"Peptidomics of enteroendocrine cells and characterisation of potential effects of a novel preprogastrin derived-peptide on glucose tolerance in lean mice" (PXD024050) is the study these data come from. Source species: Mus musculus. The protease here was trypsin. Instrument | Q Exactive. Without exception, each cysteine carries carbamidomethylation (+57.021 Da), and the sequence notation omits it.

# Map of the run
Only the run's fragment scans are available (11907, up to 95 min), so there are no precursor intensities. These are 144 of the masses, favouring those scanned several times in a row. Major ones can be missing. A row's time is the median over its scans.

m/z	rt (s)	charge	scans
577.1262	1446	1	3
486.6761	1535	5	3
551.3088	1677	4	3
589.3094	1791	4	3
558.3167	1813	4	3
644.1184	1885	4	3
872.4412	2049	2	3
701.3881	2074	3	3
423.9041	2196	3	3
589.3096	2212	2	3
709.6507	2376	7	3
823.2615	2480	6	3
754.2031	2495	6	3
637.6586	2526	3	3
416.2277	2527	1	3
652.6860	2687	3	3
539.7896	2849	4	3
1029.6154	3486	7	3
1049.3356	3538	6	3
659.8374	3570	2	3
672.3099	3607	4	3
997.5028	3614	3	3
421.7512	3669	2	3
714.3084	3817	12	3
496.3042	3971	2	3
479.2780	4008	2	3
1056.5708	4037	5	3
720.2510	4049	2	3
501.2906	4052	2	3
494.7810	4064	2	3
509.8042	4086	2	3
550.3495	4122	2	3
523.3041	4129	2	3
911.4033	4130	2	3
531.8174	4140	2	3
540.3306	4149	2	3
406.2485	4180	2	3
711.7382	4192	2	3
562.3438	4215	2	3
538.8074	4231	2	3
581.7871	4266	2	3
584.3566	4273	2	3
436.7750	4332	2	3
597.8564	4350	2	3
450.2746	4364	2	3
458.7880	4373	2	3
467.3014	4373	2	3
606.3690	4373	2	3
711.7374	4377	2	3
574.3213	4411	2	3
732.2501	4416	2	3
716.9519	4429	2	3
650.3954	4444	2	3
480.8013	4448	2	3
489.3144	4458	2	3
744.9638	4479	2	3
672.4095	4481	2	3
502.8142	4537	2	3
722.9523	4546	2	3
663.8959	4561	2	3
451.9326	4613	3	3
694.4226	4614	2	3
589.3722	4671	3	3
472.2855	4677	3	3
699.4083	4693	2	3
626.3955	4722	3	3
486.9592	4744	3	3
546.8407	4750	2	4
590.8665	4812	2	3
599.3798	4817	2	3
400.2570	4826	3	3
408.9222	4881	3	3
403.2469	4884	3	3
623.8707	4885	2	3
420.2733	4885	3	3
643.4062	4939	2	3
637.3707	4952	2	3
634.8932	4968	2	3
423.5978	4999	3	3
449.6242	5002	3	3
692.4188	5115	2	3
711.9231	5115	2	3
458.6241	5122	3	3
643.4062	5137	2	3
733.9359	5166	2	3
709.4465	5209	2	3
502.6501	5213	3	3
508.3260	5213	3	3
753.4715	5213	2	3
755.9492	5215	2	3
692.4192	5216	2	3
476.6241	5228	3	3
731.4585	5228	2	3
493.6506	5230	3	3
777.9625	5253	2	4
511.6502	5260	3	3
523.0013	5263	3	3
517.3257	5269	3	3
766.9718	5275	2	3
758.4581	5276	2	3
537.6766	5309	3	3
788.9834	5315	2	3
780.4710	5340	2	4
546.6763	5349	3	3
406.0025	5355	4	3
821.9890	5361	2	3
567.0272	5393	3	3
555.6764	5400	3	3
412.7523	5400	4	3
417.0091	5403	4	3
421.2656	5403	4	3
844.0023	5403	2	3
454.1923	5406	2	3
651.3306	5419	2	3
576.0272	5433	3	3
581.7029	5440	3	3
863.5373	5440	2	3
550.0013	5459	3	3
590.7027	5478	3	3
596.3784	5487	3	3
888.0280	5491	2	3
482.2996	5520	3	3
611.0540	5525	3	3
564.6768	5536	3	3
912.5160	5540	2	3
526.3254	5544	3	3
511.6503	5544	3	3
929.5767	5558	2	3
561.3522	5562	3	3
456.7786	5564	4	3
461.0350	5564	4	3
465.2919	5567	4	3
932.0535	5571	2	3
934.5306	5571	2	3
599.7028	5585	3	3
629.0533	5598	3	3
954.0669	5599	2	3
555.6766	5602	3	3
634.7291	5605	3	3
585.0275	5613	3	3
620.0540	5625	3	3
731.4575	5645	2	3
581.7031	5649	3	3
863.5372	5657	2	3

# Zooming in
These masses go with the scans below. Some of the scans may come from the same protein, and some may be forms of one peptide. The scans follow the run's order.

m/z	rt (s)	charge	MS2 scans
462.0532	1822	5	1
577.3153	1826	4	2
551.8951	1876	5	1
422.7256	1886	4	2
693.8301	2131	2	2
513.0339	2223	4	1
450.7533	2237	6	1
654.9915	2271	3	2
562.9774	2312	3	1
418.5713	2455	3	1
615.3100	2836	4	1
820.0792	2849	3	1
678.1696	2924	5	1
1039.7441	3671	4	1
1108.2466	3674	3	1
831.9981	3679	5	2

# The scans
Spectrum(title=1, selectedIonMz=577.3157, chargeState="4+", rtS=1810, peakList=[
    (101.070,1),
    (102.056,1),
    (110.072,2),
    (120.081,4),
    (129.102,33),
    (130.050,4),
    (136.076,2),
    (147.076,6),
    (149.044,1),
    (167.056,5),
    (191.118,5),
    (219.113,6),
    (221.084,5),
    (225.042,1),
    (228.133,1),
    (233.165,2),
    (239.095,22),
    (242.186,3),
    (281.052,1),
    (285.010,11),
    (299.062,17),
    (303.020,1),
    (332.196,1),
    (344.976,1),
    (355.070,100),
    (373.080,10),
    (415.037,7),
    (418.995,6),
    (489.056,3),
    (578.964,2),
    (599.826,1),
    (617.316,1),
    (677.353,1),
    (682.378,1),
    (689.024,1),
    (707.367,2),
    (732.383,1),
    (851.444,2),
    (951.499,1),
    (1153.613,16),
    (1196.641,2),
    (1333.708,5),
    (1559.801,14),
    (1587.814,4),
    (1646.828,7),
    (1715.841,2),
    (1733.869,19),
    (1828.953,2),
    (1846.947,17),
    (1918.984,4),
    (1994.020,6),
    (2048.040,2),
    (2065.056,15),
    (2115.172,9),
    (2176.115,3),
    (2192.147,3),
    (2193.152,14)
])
ID: IKAFLSSPEHVNRPINGNGKQ 99%
Peak annotations:
imm Q	101.07
imm E	102.06
imm H	110.07
imm F	120.08
y1-17	130.05
y1	147.08
b2	242.19
y3	332.20
y19^3	689.02
y11	1196.64
y12	1333.71
y14	1559.80
y15	1646.83
y16	1733.87
y17-18	1828.95
y17	1846.95
y18	1994.02
y19-17	2048.04
y19	2065.06
y20-17	2176.12
y20	2193.15

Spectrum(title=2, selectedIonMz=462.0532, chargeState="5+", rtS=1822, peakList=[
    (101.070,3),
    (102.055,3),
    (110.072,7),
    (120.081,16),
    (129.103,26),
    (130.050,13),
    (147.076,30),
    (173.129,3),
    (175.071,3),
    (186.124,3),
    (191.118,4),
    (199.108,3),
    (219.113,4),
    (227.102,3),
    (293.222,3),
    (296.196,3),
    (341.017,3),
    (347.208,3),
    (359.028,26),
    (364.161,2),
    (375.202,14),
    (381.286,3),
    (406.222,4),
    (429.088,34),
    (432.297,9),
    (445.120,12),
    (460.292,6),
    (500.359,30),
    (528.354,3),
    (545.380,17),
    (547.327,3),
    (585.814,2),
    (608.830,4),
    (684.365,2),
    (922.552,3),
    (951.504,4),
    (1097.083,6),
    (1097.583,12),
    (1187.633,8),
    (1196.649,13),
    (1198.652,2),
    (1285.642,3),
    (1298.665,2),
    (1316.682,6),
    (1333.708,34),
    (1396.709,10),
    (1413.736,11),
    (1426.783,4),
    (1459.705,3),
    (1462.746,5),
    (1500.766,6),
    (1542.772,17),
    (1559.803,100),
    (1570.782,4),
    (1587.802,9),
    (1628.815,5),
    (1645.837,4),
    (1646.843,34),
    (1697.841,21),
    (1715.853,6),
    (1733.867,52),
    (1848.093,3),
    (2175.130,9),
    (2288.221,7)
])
Same neutral mass as scan 1, in a different charge state and at about the same time. Recurring here: that scan's y1, y11, y12, y14, y15 and y16.
ID: IKAFLSSPEHVNRPINGNGKQ 99%
Peak annotations:
imm Q	101.07
imm E	102.06
imm H	110.07
imm F	120.08
y1-17	130.05
y1	147.08
int. SS	175.07
int. GK	186.12
int. AF-28	191.12
int. PE-28	199.11
int. AF	219.11
int. PE	227.10
b3-17	296.20
int. KAF	347.21
int. PEH	364.16
a4	432.30
b4	460.29
y20^2	1097.08
y10	1097.58
y11	1196.65
y12-17	1316.68
y12	1333.71
y13	1462.75
y14-17	1542.77
y14	1559.80
y15-18	1628.82
y15	1646.84
y16-18	1715.85
y16	1733.87
y20-18	2175.13

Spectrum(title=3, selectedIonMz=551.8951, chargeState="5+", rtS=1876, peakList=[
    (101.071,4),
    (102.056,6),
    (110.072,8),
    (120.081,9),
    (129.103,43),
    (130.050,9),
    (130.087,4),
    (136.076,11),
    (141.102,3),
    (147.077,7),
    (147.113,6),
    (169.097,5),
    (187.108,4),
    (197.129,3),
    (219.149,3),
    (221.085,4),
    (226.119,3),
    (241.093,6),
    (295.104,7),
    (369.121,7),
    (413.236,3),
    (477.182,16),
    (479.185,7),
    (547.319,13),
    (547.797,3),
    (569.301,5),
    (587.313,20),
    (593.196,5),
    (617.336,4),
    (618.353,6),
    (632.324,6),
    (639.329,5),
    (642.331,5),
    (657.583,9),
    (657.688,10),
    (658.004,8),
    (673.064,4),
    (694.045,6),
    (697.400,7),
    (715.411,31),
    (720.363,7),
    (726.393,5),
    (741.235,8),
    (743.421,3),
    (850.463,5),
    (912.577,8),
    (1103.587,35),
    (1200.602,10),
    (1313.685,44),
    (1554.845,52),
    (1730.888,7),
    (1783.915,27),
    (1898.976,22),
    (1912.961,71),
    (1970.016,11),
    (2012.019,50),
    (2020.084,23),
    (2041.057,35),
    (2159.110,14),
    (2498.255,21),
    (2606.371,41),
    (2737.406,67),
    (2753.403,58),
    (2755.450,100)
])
ID: TTIDRAKPVWYAGRDPAAAPATGNKK 90%
Peak annotations:
y1-18	129.10
y1-17	130.09
imm Y	136.08
y1	147.11
y5	547.32
b5-18	569.30
b5	587.31
y6	618.35
y7-18	697.40
y7	715.41
b11-18	1313.69
b15	1730.89
b17	1898.98
b18	1970.02
b19	2041.06
precursor	2755.45

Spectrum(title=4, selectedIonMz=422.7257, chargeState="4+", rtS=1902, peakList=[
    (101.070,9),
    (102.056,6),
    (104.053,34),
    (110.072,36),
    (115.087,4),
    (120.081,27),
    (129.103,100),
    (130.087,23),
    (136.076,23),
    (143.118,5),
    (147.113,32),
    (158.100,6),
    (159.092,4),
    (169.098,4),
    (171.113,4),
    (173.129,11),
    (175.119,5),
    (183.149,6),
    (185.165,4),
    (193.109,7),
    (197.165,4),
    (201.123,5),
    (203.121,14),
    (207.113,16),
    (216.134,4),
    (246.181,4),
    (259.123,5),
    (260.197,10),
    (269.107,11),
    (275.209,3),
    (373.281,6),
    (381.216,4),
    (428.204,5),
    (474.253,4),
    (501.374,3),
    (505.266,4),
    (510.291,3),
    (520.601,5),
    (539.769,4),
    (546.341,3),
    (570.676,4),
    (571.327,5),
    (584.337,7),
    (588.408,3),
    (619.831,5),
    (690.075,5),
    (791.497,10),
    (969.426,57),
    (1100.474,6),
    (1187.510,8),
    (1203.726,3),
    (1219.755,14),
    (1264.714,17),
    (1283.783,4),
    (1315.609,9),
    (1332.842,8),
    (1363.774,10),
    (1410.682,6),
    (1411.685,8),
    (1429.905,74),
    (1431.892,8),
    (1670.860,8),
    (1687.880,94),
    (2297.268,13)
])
ID: HMMIRGENMSKILK 99%
Peak annotations:
imm E	102.06
imm M	104.05
imm H	110.07
y1-18	129.10
y1-17	130.09
y1	147.11
y2	260.20
b2	269.11
y3	373.28
b7^2	428.20
y4	501.37
y5	588.41
b9	1100.47
b10	1187.51
b11	1315.61
b12-18	1410.68
b12-18 13C	1411.69
precursor	1687.88

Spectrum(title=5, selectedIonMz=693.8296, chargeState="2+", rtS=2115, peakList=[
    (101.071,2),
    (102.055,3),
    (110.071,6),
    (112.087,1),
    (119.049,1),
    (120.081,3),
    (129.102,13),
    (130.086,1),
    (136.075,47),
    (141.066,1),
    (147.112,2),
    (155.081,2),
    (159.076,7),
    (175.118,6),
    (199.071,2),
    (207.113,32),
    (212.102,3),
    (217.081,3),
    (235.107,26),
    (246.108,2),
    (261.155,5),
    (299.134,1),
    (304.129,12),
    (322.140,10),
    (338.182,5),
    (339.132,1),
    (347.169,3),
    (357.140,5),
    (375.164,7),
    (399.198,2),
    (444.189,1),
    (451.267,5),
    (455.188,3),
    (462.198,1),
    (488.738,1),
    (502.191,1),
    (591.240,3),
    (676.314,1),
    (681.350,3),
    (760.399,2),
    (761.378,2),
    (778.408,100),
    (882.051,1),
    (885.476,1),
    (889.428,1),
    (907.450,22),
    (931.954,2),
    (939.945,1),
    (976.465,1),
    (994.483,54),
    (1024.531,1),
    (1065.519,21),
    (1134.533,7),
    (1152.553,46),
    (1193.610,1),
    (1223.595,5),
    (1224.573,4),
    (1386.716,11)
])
ID: YASASEPTEIYR 99%
Peak annotations:
imm E	102.06
imm R-17	112.09
imm Y	136.08
int. AS-18	141.07
int. AS	159.08
y1	175.12
int. SE-18	199.07
a2	207.11
int. SE	217.08
b2	235.11
int. SAS	246.11
b3-18	304.13
b3	322.14
y2	338.18
b4-18	375.16
y3	451.27
b5-18	462.20
y8-18^2	488.74
b6-18	591.24
y5	681.35
y6-18	760.40
y6-17	761.38
y6	778.41
y7	907.45
y8-18	976.47
y8	994.48
y9	1065.52
y10-18	1134.53
y10	1152.55
y11	1223.60

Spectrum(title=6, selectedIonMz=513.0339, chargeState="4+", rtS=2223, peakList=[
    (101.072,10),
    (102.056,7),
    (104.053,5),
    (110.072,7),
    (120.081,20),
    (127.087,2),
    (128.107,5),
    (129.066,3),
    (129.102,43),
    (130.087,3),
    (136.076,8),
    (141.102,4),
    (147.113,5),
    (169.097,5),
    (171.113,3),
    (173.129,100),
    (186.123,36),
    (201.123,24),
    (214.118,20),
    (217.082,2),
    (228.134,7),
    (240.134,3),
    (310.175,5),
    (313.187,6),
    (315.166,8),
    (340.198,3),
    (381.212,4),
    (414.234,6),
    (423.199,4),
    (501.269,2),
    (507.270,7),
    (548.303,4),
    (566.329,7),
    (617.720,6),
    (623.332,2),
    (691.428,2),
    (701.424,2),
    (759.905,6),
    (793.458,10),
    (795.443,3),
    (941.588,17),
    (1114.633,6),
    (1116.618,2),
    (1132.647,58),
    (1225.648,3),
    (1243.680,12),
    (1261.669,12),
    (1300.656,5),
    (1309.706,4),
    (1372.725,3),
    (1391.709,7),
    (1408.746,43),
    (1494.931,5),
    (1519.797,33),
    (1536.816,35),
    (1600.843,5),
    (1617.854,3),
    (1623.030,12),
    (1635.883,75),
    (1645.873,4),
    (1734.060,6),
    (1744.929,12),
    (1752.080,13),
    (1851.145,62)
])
ID: TVNVVQFEPNKGAVGKAYK 99%
Peak annotations:
imm Q	101.07
imm E	102.06
imm F	120.08
int. GA	129.07
y1-18	129.10
y1-17	130.09
imm Y	136.08
y1	147.11
int. AV	171.11
a2	173.13
int. KG	186.12
b2	201.12
int. VN	214.12
int. VQ	228.13
y2	310.18
int. VNV	313.19
b3	315.17
int. PNK	340.20
y3	381.21
b4	414.23
y5	566.33
y14-18^2	759.91
y8	793.46
y11	1132.65
y12-18	1243.68
y13	1408.75
y14-17	1519.80
y14	1536.82
y15	1635.88

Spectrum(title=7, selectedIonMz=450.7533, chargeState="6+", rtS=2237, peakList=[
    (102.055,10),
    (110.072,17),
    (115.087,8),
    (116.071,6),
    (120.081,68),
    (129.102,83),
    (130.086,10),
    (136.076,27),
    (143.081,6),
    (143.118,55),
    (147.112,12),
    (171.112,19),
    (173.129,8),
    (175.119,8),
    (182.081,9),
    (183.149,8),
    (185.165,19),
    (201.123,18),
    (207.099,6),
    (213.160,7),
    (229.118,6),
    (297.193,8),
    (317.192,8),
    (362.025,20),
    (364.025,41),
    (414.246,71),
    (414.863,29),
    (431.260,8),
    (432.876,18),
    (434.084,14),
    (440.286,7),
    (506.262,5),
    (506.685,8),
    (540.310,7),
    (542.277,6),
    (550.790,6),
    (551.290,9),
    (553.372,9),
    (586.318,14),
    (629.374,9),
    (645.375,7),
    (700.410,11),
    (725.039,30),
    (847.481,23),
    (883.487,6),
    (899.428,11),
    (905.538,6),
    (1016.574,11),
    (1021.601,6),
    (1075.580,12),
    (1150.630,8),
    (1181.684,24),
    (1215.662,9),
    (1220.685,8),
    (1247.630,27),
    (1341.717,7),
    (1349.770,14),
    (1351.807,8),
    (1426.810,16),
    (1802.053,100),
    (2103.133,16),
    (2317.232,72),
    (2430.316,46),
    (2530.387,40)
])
ID: AVVIVDDRGRSTGKGIVEFASKPAAR 90%
Peak annotations:
imm E	102.06
imm F	120.08
a2	143.12
b2	171.11
y1	175.12
int. KPA	297.19
y3	317.19
y4	414.25
y6	629.37
y7	700.41
y8	847.48
y10	1075.58
b11-18	1150.63
y23^2	1215.66
y20	2103.13
y22	2317.23
y23	2430.32

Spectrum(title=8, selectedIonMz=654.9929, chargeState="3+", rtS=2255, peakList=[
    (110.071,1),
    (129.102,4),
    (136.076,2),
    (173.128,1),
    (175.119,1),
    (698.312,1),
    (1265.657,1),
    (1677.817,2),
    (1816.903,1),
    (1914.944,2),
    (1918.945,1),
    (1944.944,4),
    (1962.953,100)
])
ID: (ac)-SRGPEEVNRLTENTYR 60%; else other 40%
Peak annotations:
imm Y	136.08
y1	175.12
b6	698.31
y10	1265.66
y14	1677.82
y15-17	1816.90
precursor	1962.95

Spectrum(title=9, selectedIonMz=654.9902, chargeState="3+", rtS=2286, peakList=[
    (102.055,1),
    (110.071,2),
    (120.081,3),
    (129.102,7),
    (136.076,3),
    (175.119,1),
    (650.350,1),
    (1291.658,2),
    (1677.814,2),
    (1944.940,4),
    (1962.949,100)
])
ID: (ac)-SRGPEEVNRLTENTYR 60%; else other 40%
Peak annotations:
a1	102.06
imm Y	136.08
y1	175.12
y14	1677.81

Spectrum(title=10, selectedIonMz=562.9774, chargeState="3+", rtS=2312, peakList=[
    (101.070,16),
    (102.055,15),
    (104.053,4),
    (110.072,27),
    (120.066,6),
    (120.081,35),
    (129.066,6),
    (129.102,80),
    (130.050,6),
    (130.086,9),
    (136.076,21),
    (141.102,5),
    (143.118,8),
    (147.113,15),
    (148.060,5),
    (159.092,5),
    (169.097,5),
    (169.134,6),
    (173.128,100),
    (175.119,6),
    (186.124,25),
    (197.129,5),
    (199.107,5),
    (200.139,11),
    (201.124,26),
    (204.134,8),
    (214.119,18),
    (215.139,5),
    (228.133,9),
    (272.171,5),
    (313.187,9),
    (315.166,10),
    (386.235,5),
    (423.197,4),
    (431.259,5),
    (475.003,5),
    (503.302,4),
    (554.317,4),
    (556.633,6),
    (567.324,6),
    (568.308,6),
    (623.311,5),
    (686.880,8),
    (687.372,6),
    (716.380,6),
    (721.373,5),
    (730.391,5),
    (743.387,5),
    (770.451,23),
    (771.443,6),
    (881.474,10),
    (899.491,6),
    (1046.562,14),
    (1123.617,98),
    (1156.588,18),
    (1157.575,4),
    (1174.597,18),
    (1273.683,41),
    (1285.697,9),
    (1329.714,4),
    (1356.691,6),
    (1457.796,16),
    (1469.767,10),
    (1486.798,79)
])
Compared with scan 6, the neutral mass is about 362.20 Da lighter. Shared peaks include that scan's b2, b3 and y1. Shifted by that mass: that scan's y5 to 204.13 (y2 here), y8 to 431.26 (y5 here), y11 to 770.45 (y8 here), y13 to 1046.56 (y10 here), y15 to 1273.68 (y12 here).
ID: TVNVVQFEPNKGAVGK 99%
Peak annotations:
imm Q	101.07
imm E	102.06
imm F	120.08
int. GA	129.07
y1-18	129.10
y1-17	130.09
y1	147.11
a2	173.13
y2-18	186.12
int. VQ-28	200.14
b2	201.12
y2	204.13
int. VN	214.12
int. VQ	228.13
int. VNV	313.19
b3	315.17
y5	431.26
int. PNKGAV	567.32
y13^2	686.88
y8	770.45
y9-18	881.47
y9	899.49
y10	1046.56
y12	1273.68
y14-17	1469.77
y14	1486.80

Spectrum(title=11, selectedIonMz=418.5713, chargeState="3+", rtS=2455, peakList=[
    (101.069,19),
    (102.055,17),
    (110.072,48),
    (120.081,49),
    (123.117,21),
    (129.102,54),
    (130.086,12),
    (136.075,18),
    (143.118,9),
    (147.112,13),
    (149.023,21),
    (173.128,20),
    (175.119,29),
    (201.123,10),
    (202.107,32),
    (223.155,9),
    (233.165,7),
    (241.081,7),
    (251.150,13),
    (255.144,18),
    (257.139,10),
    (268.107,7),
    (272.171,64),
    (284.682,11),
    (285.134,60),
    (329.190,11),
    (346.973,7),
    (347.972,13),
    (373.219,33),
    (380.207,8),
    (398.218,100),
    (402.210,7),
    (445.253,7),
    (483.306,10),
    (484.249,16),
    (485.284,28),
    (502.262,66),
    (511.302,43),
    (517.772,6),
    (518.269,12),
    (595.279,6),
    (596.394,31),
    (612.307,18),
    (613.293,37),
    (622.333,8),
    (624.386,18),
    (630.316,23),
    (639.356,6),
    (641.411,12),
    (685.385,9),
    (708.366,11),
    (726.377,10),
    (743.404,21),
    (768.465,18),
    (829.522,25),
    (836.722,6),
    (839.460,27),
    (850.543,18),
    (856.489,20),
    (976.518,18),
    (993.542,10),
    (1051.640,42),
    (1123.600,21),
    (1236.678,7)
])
ID: LFHILQETPR 99%
Peak annotations:
imm E	102.06
imm H	110.07
imm F	120.08
y1	175.12
int. HI-28	223.16
a2	233.17
int. HI	251.15
y2-17	255.14
int. FH-28	257.14
y2	272.17
int. FH	285.13
y3	373.22
b3-18	380.21
b3	398.22
a4	483.31
y4-18	484.25
y4	502.26
b4	511.30
a5	596.39
y5-18	612.31
y5-17	613.29
b5	624.39
y5	630.32
y6-17	726.38
y6	743.40
y7-17	839.46
y7	856.49
y8-17	976.52
y8	993.54

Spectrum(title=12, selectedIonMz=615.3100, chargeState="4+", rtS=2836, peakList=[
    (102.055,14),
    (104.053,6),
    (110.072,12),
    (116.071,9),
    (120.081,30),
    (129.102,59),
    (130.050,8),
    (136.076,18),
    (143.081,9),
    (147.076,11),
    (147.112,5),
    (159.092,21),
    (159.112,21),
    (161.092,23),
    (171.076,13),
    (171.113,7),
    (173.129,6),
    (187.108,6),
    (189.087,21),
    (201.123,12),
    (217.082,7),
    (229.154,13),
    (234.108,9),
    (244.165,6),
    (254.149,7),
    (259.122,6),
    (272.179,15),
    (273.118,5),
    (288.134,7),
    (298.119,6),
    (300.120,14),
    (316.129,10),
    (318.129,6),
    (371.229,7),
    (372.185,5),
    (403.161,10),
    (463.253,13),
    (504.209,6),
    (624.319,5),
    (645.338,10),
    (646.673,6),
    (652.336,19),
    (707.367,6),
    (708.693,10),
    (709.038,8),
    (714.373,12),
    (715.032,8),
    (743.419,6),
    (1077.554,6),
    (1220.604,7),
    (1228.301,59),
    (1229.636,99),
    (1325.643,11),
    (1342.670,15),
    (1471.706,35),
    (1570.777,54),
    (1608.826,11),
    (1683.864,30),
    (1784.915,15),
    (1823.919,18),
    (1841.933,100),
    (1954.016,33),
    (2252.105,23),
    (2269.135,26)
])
ID: TSEWIGTLVEQHRETLDTKSQ 99%
Peak annotations:
imm E	102.06
imm H	110.07
y1-17	130.05
y1	147.08
imm W	159.09
a2	161.09
b2-18	171.08
int. IG	171.11
b2	189.09
y2-17	217.08
y2	234.11
int. EW-28	288.13
int. EW-18	298.12
b3-18	300.12
int. EW	316.13
b3	318.13
int. GTLV	371.23
int. SEW	403.16
y4	463.25
b4	504.21
y18^3	714.37
y9	1077.55
y11-17	1325.64
y11	1342.67
y12	1471.71
y13	1570.78
y14	1683.86
y15	1784.92
y16-18	1823.92
y16	1841.93

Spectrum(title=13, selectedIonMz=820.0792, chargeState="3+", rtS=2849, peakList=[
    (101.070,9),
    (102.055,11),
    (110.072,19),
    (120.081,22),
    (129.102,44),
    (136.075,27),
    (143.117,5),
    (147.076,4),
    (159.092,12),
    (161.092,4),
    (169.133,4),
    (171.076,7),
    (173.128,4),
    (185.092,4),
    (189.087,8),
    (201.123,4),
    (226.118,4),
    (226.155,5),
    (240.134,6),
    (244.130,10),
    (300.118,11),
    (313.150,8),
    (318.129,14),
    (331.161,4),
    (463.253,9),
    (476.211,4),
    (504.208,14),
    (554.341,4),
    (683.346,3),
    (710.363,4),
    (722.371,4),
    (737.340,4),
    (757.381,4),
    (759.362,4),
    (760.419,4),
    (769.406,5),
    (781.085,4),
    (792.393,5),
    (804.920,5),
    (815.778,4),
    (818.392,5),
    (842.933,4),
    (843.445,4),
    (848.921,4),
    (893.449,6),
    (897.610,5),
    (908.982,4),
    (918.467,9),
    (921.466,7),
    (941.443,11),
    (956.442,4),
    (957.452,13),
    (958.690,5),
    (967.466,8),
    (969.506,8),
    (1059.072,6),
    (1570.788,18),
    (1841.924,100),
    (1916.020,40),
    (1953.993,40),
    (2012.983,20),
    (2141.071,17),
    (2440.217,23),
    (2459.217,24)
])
The same neutral mass as scan 12, in a different charge state and at about the same time. The peaks in common include scan 12's b2, b3, b4, y1, y4, y13 and y16.
ID: TSEWIGTLVEQHRETLDTKSQ 90%
Peak annotations:
imm Q	101.07
imm E	102.06
imm H	110.07
y1	147.08
imm W	159.09
a2	161.09
b2-18	171.08
b2	189.09
b3-18	300.12
b3	318.13
y4	463.25
a4	476.21
b4	504.21
y19^3	757.38
b13^2	769.41
y8	921.47
b9-18	969.51
y13	1570.79
y16	1841.92
y18	2141.07

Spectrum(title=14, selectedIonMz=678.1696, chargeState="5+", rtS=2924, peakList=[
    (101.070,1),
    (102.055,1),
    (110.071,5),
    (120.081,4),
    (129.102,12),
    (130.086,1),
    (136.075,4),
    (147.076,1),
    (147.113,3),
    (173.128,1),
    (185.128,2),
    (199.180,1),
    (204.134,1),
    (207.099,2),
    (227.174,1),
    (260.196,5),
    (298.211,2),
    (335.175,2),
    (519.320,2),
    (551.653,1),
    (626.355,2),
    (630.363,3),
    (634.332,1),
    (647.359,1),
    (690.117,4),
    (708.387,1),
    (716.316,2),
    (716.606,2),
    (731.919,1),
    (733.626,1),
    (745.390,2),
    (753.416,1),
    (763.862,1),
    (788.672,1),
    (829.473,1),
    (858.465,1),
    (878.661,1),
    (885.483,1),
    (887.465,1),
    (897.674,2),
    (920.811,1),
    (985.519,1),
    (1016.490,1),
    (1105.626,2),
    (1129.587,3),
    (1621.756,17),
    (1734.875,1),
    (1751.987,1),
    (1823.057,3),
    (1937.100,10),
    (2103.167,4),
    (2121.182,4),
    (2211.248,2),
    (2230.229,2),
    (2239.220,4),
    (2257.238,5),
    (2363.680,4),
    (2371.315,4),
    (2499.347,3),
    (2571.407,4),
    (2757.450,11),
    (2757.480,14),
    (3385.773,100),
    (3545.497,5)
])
ID: RINRVTDRNITLSLVANPSHLEAADPVVMGK 90%
Peak annotations:
imm E	102.06
imm H	110.07
y1-18	129.10
y1-17	130.09
y1	147.11
y2	204.13
y3	335.18
b14^3	551.65
y6	630.36
y7	745.39
b20^3	753.42
y9	887.47
y11	1129.59
y17	1734.88
b16	1823.06
b17	1937.10
b19-18	2103.17
b19	2121.18
b21	2371.32
b23	2571.41
b25	2757.48

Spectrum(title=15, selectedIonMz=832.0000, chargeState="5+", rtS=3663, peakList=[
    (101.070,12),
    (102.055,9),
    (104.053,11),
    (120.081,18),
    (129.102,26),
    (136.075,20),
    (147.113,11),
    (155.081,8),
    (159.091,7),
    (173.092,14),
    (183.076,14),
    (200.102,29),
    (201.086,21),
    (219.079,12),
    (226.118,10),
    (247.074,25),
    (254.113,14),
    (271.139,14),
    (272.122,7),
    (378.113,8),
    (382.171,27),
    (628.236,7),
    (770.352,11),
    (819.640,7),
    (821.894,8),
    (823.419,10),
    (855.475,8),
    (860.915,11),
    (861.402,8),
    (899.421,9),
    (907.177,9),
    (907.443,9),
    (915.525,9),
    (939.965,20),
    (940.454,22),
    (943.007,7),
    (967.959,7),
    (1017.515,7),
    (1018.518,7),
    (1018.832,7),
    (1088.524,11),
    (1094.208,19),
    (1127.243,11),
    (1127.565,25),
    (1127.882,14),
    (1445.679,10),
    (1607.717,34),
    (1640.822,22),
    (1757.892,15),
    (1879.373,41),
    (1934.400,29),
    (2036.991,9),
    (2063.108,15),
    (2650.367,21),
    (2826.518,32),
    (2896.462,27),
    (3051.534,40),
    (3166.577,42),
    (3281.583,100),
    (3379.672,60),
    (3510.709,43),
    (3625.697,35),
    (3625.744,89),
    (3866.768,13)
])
ID: EAAQMDMVNDGVEDLRGKYVTLIYTNYENGKNDYVK 90%
Peak annotations:
imm Q	101.07
a1	102.06
imm M	104.05
y1-18	129.10
imm Y	136.08
y1	147.11
a2	173.09
b2-18	183.08
int. AQ	200.10
b2	201.09
int. MD-28	219.08
int. MD	247.07
b3-18	254.11
int. AAQ	271.14
b3	272.12
int. MDM	378.11
b4-18	382.17
b6-18	628.24
y7	823.42
y14^2	860.92
y16^2	967.96
y17^2	1017.52
y28^3	1094.21
y29^3	1127.24
y13	1607.72
y28^2	1640.82
y33-17^2	1934.40
y26	3051.53
y27	3166.58
y29	3379.67
y30	3510.71
y31	3625.74
y33-18	3866.77

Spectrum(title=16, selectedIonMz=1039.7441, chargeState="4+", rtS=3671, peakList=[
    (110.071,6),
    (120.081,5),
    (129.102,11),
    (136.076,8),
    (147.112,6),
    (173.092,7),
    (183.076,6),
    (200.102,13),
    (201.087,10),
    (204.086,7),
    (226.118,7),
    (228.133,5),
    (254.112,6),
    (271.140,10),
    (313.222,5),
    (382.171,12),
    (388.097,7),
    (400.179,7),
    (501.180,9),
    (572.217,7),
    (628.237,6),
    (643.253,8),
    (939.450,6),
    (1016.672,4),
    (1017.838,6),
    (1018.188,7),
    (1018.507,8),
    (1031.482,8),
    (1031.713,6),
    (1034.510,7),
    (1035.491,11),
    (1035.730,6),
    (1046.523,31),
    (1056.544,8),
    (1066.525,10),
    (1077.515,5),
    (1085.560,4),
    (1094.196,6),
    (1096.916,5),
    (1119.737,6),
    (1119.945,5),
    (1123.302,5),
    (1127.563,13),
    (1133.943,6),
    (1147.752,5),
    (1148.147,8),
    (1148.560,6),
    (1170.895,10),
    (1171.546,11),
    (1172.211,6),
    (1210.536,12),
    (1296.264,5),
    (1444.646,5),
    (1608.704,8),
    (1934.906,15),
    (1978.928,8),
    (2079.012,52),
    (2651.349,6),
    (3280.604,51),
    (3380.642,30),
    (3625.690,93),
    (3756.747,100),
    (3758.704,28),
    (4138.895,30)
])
The same neutral mass as scan 15, in a different charge state and at about the same time. The peaks in common include that scan's b2, y1, y28^3 and y31.
ID: EAAQMDMVNDGVEDLRGKYVTLIYTNYENGKNDYVK 90%
Peak annotations:
y1-18	129.10
imm Y	136.08
y1	147.11
a2	173.09
b2-18	183.08
int. AQ	200.10
b2	201.09
b3-18	254.11
b4-18	382.17
b4	400.18
b6-18	628.24
y26^3	1017.84
precursor-17^4	1035.49
y9	1066.53
y28^3	1094.20
y30^3	1170.90
y12	1444.65
y16	1934.91
y22	2651.35
y28	3280.60
y31	3625.69
y32	3756.75

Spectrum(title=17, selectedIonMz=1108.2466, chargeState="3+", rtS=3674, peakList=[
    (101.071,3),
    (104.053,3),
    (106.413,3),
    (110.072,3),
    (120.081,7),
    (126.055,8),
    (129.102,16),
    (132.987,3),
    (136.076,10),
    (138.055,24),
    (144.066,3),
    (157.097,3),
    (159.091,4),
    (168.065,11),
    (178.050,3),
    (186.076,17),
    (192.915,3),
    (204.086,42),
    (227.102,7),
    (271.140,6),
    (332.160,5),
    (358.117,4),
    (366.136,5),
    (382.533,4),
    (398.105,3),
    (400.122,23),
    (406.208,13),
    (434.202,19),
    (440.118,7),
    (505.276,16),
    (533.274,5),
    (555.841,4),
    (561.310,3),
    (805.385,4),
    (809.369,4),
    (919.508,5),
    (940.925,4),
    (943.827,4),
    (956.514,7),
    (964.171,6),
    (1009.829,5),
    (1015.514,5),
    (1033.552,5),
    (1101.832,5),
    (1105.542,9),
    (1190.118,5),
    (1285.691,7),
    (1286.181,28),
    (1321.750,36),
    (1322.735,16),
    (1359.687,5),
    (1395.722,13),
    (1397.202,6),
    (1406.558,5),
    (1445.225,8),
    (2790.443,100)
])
ID: GGVGYVGYGGYNIEVQSTSIPNPKLEILQNR 90%
Peak annotations:
imm Q	101.07
imm Y	136.08
b4	271.14
a5	406.21
b5	434.20
a6	505.28
b6	533.27
y9^2	555.84
y16^2	919.51
y18^2	1033.55
y23^2	1285.69
y11	1321.75
y25^2	1395.72
b27^2	1397.20
b28-17^2	1445.23
y25	2790.44

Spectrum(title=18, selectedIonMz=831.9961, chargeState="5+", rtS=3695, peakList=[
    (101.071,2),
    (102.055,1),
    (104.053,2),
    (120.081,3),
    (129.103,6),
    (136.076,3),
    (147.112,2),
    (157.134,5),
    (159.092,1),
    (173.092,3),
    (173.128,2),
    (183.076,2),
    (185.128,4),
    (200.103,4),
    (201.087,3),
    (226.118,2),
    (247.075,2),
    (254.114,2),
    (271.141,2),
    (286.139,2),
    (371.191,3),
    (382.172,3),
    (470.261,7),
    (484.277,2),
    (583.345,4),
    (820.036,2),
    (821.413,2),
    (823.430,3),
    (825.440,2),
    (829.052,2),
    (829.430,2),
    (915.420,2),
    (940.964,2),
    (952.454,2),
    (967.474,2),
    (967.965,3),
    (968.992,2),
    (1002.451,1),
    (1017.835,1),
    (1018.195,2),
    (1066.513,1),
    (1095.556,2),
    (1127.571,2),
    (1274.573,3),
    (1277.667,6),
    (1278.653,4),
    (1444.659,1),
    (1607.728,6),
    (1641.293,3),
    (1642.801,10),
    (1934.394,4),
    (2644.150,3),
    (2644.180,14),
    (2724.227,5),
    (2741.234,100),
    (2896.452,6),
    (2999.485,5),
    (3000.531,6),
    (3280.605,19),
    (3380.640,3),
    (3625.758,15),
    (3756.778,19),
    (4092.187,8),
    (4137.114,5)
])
Same neutral mass as scan 16, in a different charge state and at about the same time. Recurring here: that scan's b2, y1, y9, y12, y28, y31 and y32.
ID: EAAQMDMVNDGVEDLRGKYVTLIYTNYENGKNDYVK 90%
Peak annotations:
imm Q	101.07
a1	102.06
imm M	104.05
y1-18	129.10
imm Y	136.08
y1	147.11
a2	173.09
b2-18	183.08
b2	201.09
b3-18	254.11
int. AAQ	271.14
int. GVE	286.14
b4-18	382.17
y7	823.43
y16^2	967.97
y9	1066.51
y12	1444.66
y13	1607.73
y33-17^2	1934.39
y28	3280.61
y31	3625.76
y32	3756.78

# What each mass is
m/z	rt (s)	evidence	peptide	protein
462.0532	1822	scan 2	IKAFLSSPEHVNRPINGNGKQ	Gstp1 (or a close relative)
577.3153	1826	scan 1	IKAFLSSPEHVNRPINGNGKQ	Gstp1 (or a close relative)
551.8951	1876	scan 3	TTIDRAKPVWYAGRDPAAAPATGNKK	Ogdh
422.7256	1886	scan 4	HMMIRGENMSKILK	Nars1
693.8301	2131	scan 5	YASASEPTEIYR	Gsdmc2 (or a close relative)
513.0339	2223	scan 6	TVNVVQFEPNKGAVGKAYK	Gars1
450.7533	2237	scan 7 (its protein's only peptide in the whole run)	AVVIVDDRGRSTGKGIVEFASKPAAR	Sfpq (rests on one peptide)
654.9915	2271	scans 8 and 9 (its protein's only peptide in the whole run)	(ac)-SRGPEEVNRLTENTYR (uncertain)	Baiap2l1, if the peptide is right (rests on one peptide)
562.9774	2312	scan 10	TVNVVQFEPNKGAVGK	Gars1
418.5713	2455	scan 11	LFHILQETPR	Gsdmc2 (or a close relative)
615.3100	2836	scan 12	TSEWIGTLVEQHRETLDTKSQ	Hsd3b2 (or a close relative)
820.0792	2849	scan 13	TSEWIGTLVEQHRETLDTKSQ	Hsd3b2 (or a close relative)
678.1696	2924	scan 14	RINRVTDRNITLSLVANPSHLEAADPVVMGK	Ogdh
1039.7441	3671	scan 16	EAAQMDMVNDGVEDLRGKYVTLIYTNYENGKNDYVK	Gstp1
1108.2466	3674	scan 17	GGVGYVGYGGYNIEVQSTSIPNPKLEILQNR	Gsdmc2 (or a close relative)
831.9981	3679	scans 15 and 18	EAAQMDMVNDGVEDLRGKYVTLIYTNYENGKNDYVK	Gstp1

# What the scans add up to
- Scans 1, 2, 15, 16 and 18: 2 peptides of Glutathione S-transferase P 1 (Gstp1, P19157). These scans cover residues 86-121 and 190-210 of its 210 residues. 1 of the peptides could also come from a close relative.
- Scans 3 and 14: 2 peptides of 2-oxoglutarate dehydrogenase complex component E1 (Ogdh, Q60597). These scans cover residues 357-387 and 975-1000 of its 1023 residues.
- Scans 5, 11 and 17: 3 peptides of Gasdermin-C2 (Gsdmc2, Q2KHK6). These scans cover residues 35-44, 99-129 and 237-248 of its 480 residues. Each could also come from a close relative.
- Scans 6 and 10: 2 peptides of Glycine--tRNA ligase (Gars1, Q9CZD3). These scans cover residues 481-499 of its 729 residues.